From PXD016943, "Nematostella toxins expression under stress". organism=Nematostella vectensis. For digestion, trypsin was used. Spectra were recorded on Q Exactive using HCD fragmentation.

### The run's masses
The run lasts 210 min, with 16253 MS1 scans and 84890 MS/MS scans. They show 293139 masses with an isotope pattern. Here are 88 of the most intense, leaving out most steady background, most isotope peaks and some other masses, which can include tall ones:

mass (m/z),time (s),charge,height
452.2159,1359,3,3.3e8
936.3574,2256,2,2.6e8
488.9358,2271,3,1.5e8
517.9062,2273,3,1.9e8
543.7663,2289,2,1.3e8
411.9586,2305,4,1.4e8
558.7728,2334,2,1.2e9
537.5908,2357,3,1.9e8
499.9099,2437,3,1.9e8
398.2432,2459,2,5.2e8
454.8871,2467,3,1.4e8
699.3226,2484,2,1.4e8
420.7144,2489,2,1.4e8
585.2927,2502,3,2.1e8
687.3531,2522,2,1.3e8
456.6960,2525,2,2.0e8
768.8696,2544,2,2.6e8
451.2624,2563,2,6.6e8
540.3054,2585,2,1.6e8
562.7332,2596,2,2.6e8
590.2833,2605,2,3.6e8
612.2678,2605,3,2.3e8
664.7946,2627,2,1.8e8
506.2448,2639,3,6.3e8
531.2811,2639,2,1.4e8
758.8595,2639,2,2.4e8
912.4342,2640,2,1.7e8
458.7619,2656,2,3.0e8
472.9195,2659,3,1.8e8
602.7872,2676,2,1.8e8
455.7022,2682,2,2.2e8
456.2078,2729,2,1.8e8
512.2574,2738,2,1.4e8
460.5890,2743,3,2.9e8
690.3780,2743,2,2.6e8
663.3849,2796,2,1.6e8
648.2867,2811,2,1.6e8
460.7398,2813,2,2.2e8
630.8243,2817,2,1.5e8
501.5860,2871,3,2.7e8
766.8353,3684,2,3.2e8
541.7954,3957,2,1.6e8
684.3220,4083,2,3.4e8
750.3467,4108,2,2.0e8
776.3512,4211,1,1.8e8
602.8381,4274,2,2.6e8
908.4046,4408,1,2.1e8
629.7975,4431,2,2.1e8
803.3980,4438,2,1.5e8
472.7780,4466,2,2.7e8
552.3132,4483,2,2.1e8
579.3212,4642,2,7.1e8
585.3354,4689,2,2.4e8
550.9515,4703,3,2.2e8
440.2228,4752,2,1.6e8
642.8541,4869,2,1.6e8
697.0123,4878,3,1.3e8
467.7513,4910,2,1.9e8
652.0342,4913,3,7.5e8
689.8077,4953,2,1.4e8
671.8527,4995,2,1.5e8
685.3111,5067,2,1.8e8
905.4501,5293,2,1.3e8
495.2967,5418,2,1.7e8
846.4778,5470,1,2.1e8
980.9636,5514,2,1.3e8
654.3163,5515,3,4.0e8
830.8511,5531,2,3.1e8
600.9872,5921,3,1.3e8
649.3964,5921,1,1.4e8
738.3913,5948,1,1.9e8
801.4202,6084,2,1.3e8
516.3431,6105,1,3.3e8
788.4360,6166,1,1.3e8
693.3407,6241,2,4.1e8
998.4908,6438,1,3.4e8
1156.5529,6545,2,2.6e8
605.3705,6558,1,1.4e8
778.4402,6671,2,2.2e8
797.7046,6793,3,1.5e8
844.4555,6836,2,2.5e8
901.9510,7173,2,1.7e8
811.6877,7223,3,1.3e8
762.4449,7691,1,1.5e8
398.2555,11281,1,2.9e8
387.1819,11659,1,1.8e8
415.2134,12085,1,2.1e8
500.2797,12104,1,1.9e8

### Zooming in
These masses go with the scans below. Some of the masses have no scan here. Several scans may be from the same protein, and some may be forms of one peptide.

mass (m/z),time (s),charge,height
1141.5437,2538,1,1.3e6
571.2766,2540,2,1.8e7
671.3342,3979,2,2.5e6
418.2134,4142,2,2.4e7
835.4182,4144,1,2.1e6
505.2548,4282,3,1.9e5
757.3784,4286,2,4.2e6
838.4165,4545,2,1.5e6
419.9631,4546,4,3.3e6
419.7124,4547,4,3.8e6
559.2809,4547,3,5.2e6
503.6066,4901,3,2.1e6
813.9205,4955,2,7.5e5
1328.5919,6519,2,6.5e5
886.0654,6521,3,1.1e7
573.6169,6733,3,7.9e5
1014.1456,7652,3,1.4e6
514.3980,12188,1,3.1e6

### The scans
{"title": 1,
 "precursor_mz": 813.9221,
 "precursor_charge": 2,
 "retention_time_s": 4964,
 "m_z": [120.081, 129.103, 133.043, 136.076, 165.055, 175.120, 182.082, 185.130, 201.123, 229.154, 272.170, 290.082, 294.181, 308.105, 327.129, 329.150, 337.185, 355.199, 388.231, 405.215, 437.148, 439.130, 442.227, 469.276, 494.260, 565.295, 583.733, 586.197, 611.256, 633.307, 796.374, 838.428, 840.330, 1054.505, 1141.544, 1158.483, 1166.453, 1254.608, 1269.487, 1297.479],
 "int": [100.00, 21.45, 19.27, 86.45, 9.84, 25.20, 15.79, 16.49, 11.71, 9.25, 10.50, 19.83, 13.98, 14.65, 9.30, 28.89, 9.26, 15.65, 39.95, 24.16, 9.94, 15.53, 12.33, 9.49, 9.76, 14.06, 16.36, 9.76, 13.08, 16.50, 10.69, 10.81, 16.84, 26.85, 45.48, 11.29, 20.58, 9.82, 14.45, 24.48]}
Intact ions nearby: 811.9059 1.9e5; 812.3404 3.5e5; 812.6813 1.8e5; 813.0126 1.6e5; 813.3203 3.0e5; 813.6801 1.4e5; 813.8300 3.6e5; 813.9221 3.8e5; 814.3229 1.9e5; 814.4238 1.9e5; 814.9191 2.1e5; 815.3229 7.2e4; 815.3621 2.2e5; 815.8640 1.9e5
What each peak is: {"y2 +FK": 294.181, "y4 +AE": 494.260, "y5 +A": 565.295, "y8 +TTA": 838.428, "y10 +SE": 1054.505, "y11 +S": 1141.544, "y12 +L": 1254.608, "b2 +LA": 185.130, "y1-H2O": 129.103, "y3-H2O": 405.215, "b4-H2O": 355.199, "Imm-F": 120.081}
Plausible peptides:
1) LATSLSSETTAAAEFK, 99%
From: phosphoenolpyruvate carboxykinase (GTP) (NEMVEDRAFT_v1g166171, A7S417)

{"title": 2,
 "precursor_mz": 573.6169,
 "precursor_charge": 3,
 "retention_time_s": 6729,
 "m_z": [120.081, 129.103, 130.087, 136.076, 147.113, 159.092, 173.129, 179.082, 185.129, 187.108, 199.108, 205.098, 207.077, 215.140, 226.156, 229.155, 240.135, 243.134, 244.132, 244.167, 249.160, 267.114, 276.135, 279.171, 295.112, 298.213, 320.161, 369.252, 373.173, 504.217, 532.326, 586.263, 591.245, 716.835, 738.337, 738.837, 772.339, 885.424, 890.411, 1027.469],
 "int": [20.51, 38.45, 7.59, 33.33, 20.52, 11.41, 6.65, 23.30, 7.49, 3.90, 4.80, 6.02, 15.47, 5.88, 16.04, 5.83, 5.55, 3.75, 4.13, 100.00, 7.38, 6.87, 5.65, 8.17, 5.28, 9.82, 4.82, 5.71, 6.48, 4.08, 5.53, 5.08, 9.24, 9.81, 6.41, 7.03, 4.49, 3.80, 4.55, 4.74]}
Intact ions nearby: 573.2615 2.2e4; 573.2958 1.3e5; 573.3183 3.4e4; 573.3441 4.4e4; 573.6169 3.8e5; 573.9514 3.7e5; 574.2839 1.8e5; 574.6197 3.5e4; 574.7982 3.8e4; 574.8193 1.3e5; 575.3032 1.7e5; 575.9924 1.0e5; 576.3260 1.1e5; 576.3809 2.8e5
What each peak is: {"y1 +K": 147.113, "y2 +P": 244.167, "b1 +[+43.0058]-Y": 207.077, "b2 +L": 320.161, "b4 +EH": 586.263, "b5 +W": 772.339, "b6 +L": 885.424, "b11++": 738.337, "y1-H2O": 129.103, "y1-NH3": 130.087, "y2-H2O": 226.156, "a1": 179.082, "LE-CO internal": 215.140, "LE internal": 243.134, "KD internal": 244.132, "EKD internal": 373.173, "MEKD internal": 504.217, "Imm-Y": 136.076, "Imm-W": 159.092, "b11++ isotope": 738.837}
Plausible peptides:
1) [+43.0058]-YLEHWLSMEKDPK, 85%
From: phosphoenolpyruvate carboxykinase (GTP) (NEMVEDRAFT_v1g166171, A7S417)

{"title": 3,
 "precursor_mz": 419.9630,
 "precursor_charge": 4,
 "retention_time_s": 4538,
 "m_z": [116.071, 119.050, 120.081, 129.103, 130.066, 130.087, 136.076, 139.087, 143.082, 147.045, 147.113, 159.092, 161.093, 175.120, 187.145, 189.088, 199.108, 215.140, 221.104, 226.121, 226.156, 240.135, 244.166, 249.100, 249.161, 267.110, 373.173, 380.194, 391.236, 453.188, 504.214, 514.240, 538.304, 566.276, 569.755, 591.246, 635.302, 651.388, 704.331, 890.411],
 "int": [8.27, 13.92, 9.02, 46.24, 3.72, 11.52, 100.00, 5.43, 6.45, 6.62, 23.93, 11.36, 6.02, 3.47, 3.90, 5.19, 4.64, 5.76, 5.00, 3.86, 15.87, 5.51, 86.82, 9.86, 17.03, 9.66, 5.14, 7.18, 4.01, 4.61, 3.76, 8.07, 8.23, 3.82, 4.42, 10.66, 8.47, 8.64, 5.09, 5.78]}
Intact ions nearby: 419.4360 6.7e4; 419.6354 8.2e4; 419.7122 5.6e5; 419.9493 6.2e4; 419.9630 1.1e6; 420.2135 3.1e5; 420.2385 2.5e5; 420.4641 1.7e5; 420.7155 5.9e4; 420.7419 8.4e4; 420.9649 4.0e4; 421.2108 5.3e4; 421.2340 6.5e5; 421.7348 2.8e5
What each peak is: {"y1 +K": 147.113, "y2 +P": 244.166, "y1-H2O": 129.103, "y1-NH3": 130.087, "y2-H2O": 226.156, "a2": 249.161, "EH-H2O internal": 249.100, "EH internal": 267.110, "EKD internal": 373.173, "LEH internal": 380.194, "EHW internal": 453.188, "MEKD internal": 504.214, "LEHW internal": 566.276, "Imm-Y": 136.076, "Imm-W": 159.092}
Plausible peptides:
1) YLEHWLSMEKDPK picked at isotope +1, 45%
From: phosphoenolpyruvate carboxykinase (GTP) (NEMVEDRAFT_v1g166171, A7S417), if the peptide is right

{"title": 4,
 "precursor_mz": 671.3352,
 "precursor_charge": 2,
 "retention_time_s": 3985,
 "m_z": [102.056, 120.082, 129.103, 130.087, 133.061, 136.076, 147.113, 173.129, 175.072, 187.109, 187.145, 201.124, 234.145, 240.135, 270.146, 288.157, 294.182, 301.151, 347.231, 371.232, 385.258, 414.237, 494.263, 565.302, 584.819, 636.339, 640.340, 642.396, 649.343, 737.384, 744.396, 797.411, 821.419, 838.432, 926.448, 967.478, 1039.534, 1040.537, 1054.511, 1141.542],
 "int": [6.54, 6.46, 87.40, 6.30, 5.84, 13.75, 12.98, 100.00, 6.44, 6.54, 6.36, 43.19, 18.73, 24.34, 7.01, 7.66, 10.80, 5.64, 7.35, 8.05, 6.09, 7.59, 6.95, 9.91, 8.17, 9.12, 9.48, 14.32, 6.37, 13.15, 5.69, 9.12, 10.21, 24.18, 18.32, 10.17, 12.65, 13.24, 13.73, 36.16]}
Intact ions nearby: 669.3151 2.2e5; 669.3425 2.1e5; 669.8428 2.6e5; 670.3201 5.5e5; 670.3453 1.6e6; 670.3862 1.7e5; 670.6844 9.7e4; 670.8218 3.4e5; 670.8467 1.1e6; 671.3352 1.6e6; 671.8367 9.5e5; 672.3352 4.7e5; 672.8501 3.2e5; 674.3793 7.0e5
Against scan 1, this peptide measures about 285.17 Da lighter. The peaks in common include that scan's y2, y4, y5, y8, y10 and y11.
What each peak is: {"y1 +K": 147.113, "y2 +F": 294.182, "y4 +AE": 494.263, "y5 +A": 565.302, "y6 +A": 636.339, "y7 +T": 737.384, "y8 +T": 838.432, "y9 +E": 967.478, "y10 +S": 1054.511, "y11 +S": 1141.542, "b2 +SL": 201.124, "b3 +S": 288.157, "y1-H2O": 129.103, "y1-NH3": 130.087, "b3-H2O": 270.146, "a2": 173.129, "SS internal": 175.072, "Imm-E": 102.056, "Imm-F": 120.082}
Plausible peptides:
1) SLSSETTAAAEFK, 99%
From: phosphoenolpyruvate carboxykinase (GTP) (NEMVEDRAFT_v1g166171, A7S417)

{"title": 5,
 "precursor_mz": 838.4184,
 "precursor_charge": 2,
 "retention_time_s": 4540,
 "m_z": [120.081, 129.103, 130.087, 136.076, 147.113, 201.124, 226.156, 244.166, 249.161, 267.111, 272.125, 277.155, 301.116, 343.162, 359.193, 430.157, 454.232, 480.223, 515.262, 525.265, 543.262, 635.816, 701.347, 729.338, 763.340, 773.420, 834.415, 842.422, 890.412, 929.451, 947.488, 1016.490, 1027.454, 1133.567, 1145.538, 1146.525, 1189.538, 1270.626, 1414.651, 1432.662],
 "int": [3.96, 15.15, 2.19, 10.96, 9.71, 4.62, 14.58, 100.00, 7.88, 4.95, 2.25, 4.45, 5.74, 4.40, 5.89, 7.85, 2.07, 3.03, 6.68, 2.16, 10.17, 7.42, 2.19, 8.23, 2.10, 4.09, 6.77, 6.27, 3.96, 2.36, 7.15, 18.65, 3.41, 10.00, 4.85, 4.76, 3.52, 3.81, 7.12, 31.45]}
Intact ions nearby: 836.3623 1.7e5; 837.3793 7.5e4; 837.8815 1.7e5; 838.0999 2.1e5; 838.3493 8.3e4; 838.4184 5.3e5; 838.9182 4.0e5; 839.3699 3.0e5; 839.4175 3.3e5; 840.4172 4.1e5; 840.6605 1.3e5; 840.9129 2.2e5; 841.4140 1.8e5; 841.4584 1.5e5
Relative to scan 2, the neutral mass is about 43.01 Da lighter. Shared peaks include that scan's y1 and y2. Moved by the same mass: scan 2's b2 to 277.155, b4 to 543.262, b5 to 729.338, b6 to 842.422.
What each peak is: {"y1 +K": 147.113, "y2 +P": 244.166, "y3 +D": 359.193, "y8": 947.488, "y9 +W": 1133.567, "y10 +H": 1270.626, "y10++": 635.816, "b2 +YL": 277.155, "b4 +EH": 543.262, "b5 +W": 729.338, "b6 +L": 842.422, "b7 +S": 929.451, "b9 +ME": 1189.538, "b11 +KD": 1432.662, "y1-H2O": 129.103, "y1-NH3": 130.087, "y2-H2O": 226.156, "b11-H2O": 1414.651, "a2": 249.161, "a4": 515.262, "a5": 701.347, "LS internal": 201.124, "EH internal": 267.111, "Imm-Y": 136.076}
Plausible peptides:
1) YLEHWLSMEKDPK, 99%
From: phosphoenolpyruvate carboxykinase (GTP) (NEMVEDRAFT_v1g166171, A7S417)

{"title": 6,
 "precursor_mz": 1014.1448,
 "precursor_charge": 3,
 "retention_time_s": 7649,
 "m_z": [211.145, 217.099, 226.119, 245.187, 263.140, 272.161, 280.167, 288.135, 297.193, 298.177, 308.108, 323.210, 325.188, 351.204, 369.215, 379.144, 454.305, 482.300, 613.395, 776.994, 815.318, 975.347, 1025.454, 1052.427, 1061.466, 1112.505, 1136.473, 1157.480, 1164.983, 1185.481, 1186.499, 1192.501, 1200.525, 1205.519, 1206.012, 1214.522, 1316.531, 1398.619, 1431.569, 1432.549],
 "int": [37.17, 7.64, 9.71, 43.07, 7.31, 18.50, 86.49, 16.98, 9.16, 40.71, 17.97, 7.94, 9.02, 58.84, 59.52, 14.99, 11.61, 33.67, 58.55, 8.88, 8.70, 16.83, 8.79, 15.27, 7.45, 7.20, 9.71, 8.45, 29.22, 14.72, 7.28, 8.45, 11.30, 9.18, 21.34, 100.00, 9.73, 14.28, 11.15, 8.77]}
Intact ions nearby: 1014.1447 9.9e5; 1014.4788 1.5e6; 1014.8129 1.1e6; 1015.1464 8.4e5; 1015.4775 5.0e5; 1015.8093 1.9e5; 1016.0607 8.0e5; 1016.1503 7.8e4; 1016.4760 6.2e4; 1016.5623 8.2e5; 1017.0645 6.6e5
What each peak is: {"y2 +IL": 245.187, "y6": 613.395, "b2 +FC[+57.0215]": 308.108, "b3 +A": 379.144, "b7": 815.318, "b8 +C[+57.0215]": 975.347, "b10 +PI": 1185.481, "b11 +M": 1316.531, "b12 +D": 1431.569, "b17++": 1052.427, "b19++ +PA": 1136.473, "b20++ +G": 1164.983, "b21++ +V": 1214.522, "b25++": 1398.619, "b21-H2O++": 1205.519, "b21-NH3++": 1206.012, "PI internal": 211.145, "PAG internal": 226.119, "ISA internal": 272.161, "PIS-H2O internal": 280.167, "PIS internal": 298.177, "PAGV internal": 325.188, "PISA internal": 369.215, "PISAI internal": 482.300}
Plausible peptides:
1) FC[+57.0215]APSDHC[+57.0215]PIMDKDWENPAGVPISAIL, 90%
From: phosphoenolpyruvate carboxykinase (GTP) (NEMVEDRAFT_v1g166171, A7S417)

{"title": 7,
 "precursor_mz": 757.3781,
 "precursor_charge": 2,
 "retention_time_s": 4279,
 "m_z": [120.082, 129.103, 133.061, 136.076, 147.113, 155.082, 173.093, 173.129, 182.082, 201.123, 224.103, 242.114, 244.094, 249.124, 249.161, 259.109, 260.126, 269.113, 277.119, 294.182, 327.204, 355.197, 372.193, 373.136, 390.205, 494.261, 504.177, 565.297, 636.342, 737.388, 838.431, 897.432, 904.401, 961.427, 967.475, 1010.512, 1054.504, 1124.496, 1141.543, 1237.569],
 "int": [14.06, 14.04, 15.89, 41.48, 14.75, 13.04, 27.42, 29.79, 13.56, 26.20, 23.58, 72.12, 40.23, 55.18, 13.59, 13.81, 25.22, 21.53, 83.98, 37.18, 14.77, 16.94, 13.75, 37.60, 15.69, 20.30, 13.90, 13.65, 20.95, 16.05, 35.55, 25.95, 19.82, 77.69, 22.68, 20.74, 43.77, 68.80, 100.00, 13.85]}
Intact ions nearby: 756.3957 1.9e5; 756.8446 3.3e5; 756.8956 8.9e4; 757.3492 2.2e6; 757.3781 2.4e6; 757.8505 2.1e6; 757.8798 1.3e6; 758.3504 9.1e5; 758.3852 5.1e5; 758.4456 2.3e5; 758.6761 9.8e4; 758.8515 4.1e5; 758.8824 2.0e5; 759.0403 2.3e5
Against scan 1, the neutral mass is about 113.09 Da lighter. Shared peaks include scan 1's y2, y4, y5, y8, y10 and y11.
What each peak is: {"y1 +K": 147.113, "y2 +F": 294.182, "y4 +AE": 494.261, "y5 +A": 565.297, "y6 +A": 636.342, "y7 +T": 737.388, "y8 +T": 838.431, "y9 +E": 967.475, "y10 +S": 1054.504, "y11 +S": 1141.543, "b2 +AT": 173.093, "b3 +S": 260.126, "y1-H2O": 129.103, "b2-H2O": 155.082, "b3-H2O": 242.114, "b4-H2O": 355.197, "SL-CO internal": 173.129, "SL internal": 201.123, "EF-CO internal": 249.124, "EF-H2O internal": 259.109, "EF internal": 277.119, "Imm-F": 120.082}
Plausible peptides:
1) ATSLSSETTAAAEFK, 99%
From: phosphoenolpyruvate carboxykinase (GTP) (NEMVEDRAFT_v1g166171, A7S417)

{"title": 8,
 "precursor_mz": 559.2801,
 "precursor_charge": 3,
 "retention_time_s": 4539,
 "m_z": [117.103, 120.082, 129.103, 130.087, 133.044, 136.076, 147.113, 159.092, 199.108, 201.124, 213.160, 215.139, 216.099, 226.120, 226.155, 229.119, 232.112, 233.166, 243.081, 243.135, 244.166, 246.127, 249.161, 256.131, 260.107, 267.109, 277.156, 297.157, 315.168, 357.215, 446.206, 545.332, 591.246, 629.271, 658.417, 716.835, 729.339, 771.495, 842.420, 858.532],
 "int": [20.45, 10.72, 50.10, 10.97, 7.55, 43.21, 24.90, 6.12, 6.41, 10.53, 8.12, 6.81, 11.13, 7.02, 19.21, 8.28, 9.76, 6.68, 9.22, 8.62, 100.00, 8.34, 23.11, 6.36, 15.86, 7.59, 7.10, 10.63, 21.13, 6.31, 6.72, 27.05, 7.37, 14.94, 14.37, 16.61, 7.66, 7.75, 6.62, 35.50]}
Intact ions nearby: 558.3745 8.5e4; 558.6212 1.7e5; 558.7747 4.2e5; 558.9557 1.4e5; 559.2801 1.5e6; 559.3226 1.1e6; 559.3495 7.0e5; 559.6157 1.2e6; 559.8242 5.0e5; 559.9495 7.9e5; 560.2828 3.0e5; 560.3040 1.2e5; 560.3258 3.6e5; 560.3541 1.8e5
The same neutral mass as scan 5, at another charge and at about the same time. Shared peaks include scan 5's b2, b5, b6, y1 and y2.
What each peak is: {"y1 +K": 147.113, "y2 +P": 244.166, "b2 +YL": 277.156, "b5 +EHW": 729.339, "b6 +L": 842.420, "b11++": 716.835, "y1-H2O": 129.103, "y1-NH3": 130.087, "y2-H2O": 226.155, "a2": 249.161, "Imm-Y": 136.076, "Imm-W": 159.092}
Plausible peptides:
1) YLEHWLSMEKDPK, 90%
From: phosphoenolpyruvate carboxykinase (GTP) (NEMVEDRAFT_v1g166171, A7S417)

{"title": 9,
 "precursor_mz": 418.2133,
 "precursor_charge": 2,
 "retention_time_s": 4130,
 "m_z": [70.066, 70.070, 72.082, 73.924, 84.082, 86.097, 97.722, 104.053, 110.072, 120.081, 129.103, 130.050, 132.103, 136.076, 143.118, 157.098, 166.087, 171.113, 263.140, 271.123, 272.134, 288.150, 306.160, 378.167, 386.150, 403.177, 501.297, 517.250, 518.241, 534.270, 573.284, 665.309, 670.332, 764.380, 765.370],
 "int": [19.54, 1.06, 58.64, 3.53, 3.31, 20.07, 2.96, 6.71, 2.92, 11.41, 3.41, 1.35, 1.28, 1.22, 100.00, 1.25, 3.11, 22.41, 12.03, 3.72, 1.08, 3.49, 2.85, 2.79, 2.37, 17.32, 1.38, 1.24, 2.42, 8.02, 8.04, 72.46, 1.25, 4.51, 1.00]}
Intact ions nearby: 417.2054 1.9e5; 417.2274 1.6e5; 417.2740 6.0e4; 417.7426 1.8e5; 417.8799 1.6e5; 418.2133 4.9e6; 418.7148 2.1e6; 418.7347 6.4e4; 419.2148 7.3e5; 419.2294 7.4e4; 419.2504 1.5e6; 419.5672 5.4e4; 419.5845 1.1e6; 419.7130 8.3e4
What each peak is: {"y1 +F": 166.087, "y2 +P": 263.140, "y3 +D": 378.167, "y4 +R": 534.270, "y5 +M": 665.309, "y6 +V": 764.380, "b2 +AV": 171.113, "b5 +MRD": 573.284, "b6 +P": 670.332, "a2": 143.118, "RD internal": 272.134, "MR internal": 288.150, "MRD internal": 403.177, "Imm-P": 70.066, "Imm-V": 72.082, "Imm-M": 104.053, "Imm-F": 120.081}
Plausible peptides:
1) AVMRDPF, 99%
From: phosphoenolpyruvate carboxykinase (GTP) (NEMVEDRAFT_v1g166171, A7S417)

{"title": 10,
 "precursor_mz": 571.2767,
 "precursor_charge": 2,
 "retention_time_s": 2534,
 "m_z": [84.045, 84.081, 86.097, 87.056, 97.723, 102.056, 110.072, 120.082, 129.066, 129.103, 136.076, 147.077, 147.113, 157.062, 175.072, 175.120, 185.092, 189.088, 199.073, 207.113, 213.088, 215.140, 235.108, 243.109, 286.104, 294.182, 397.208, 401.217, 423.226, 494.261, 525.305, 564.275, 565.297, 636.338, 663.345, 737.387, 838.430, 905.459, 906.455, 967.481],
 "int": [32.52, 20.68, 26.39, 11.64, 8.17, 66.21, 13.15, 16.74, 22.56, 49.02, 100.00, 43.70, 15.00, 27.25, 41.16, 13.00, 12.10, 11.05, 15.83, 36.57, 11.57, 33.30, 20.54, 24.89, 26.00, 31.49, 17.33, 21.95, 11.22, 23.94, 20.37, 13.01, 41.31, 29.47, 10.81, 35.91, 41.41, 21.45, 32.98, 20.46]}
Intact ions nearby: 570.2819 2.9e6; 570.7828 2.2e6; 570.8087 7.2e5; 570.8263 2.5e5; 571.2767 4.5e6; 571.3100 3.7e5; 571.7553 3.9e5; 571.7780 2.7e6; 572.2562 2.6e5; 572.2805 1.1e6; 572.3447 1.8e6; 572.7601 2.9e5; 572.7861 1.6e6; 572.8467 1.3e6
Against scan 4, the neutral mass is about 200.12 Da lighter. Shared peaks include that scan's y1, y2, y4, y5, y6, y7, y8 and y9.
What each peak is: {"y1 +K": 147.113, "y2 +F": 294.182, "y3 +E": 423.226, "y4 +A": 494.261, "y5 +A": 565.297, "y6 +A": 636.338, "y7 +T": 737.387, "y8 +T": 838.430, "y9 +E": 967.481, "b2 +SS": 175.072, "y1-H2O": 129.103, "b2-H2O": 157.062, "b3-H2O": 286.104, "a2": 147.077, "Imm-E-H2O": 84.045, "Imm-K-NH3": 84.081, "Imm-E": 102.056, "Imm-F": 120.082}
Plausible peptides:
1) SSETTAAAEFK, 99%
From: phosphoenolpyruvate carboxykinase (GTP) (NEMVEDRAFT_v1g166171, A7S417)

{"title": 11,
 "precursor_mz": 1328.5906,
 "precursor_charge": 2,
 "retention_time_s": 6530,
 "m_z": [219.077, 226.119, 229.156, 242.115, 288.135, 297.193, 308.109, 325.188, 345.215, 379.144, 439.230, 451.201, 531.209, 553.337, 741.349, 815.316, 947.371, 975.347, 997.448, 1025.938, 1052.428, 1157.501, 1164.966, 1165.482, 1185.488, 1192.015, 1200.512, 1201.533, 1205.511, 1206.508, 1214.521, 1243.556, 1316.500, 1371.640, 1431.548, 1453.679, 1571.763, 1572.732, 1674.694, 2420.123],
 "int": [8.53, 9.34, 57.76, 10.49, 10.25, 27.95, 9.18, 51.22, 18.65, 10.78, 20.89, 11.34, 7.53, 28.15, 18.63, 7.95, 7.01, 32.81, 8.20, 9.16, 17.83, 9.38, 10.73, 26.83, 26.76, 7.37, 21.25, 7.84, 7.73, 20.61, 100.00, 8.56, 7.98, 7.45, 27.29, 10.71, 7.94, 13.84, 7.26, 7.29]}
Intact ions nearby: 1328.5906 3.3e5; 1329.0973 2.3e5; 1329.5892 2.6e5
Against scan 6, this peptide measures about 384.25 Da lighter. The peaks in common include that scan's b3, b7, b8, b10, b12, b17++, b20++ and b21++. Shifted by that mass: that scan's y6 to 229.156 (y2 here).
What each peak is: {"y2 +PI": 229.156, "y6": 553.337, "b2 +FC[+57.0215]": 308.109, "b3 +A": 379.144, "b7": 815.316, "b8 +C[+57.0215]": 975.347, "b10 +PI": 1185.488, "b11 +M": 1316.500, "b12 +D": 1431.548, "b14 +KD": 1674.694, "b17++ +WEN": 1052.428, "b20++ +PAG": 1164.966, "b21++ +V": 1214.521, "y13-H2O": 1453.679, "b21-H2O++": 1205.511, "PAG internal": 226.119, "PAGV internal": 325.188}
Plausible peptides:
1) FC[+57.0215]APSDHC[+57.0215]PIMDKDWENPAGVPI, 99%
From: phosphoenolpyruvate carboxykinase (GTP) (NEMVEDRAFT_v1g166171, A7S417)

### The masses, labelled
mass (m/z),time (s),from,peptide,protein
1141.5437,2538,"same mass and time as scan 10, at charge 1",SSETTAAAEFK,phosphoenolpyruvate carboxykinase (GTP) (A7S417)
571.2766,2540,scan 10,SSETTAAAEFK,phosphoenolpyruvate carboxykinase (GTP) (A7S417)
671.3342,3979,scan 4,SLSSETTAAAEFK,phosphoenolpyruvate carboxykinase (GTP) (A7S417)
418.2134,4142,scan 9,AVMRDPF,phosphoenolpyruvate carboxykinase (GTP) (A7S417)
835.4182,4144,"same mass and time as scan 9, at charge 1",AVMRDPF,phosphoenolpyruvate carboxykinase (GTP) (A7S417)
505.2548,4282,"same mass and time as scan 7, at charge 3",ATSLSSETTAAAEFK,phosphoenolpyruvate carboxykinase (GTP) (A7S417)
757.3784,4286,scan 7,ATSLSSETTAAAEFK,phosphoenolpyruvate carboxykinase (GTP) (A7S417)
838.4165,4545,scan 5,YLEHWLSMEKDPK,phosphoenolpyruvate carboxykinase (GTP) (A7S417)
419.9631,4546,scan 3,YLEHWLSMEKDPK picked at isotope +1 (only a guess),"phosphoenolpyruvate carboxykinase (GTP) (A7S417), if the peptide is right"
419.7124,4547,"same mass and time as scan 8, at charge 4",YLEHWLSMEKDPK,phosphoenolpyruvate carboxykinase (GTP) (A7S417)
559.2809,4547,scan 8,YLEHWLSMEKDPK,phosphoenolpyruvate carboxykinase (GTP) (A7S417)
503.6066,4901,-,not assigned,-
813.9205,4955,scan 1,LATSLSSETTAAAEFK,phosphoenolpyruvate carboxykinase (GTP) (A7S417)
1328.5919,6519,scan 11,FC[+57.0215]APSDHC[+57.0215]PIMDKDWENPAGVPI,phosphoenolpyruvate carboxykinase (GTP) (A7S417)
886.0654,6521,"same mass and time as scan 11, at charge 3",FC[+57.0215]APSDHC[+57.0215]PIMDKDWENPAGVPI,phosphoenolpyruvate carboxykinase (GTP) (A7S417)
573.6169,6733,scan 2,[+43.0058]-YLEHWLSMEKDPK,phosphoenolpyruvate carboxykinase (GTP) (A7S417)
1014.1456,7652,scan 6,FC[+57.0215]APSDHC[+57.0215]PIMDKDWENPAGVPISAIL,phosphoenolpyruvate carboxykinase (GTP) (A7S417)
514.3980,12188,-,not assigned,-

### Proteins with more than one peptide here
- Scans 1, 2, 4, 5, 6, 7, 8, 9, 10 and 11: 8 peptides of phosphoenolpyruvate carboxykinase (GTP) (NEMVEDRAFT_v1g166171, A7S417). These scans cover residues 406-432, 456-471, 474-480 and 493-505 of its 627 residues. Scan 3 may belong here too.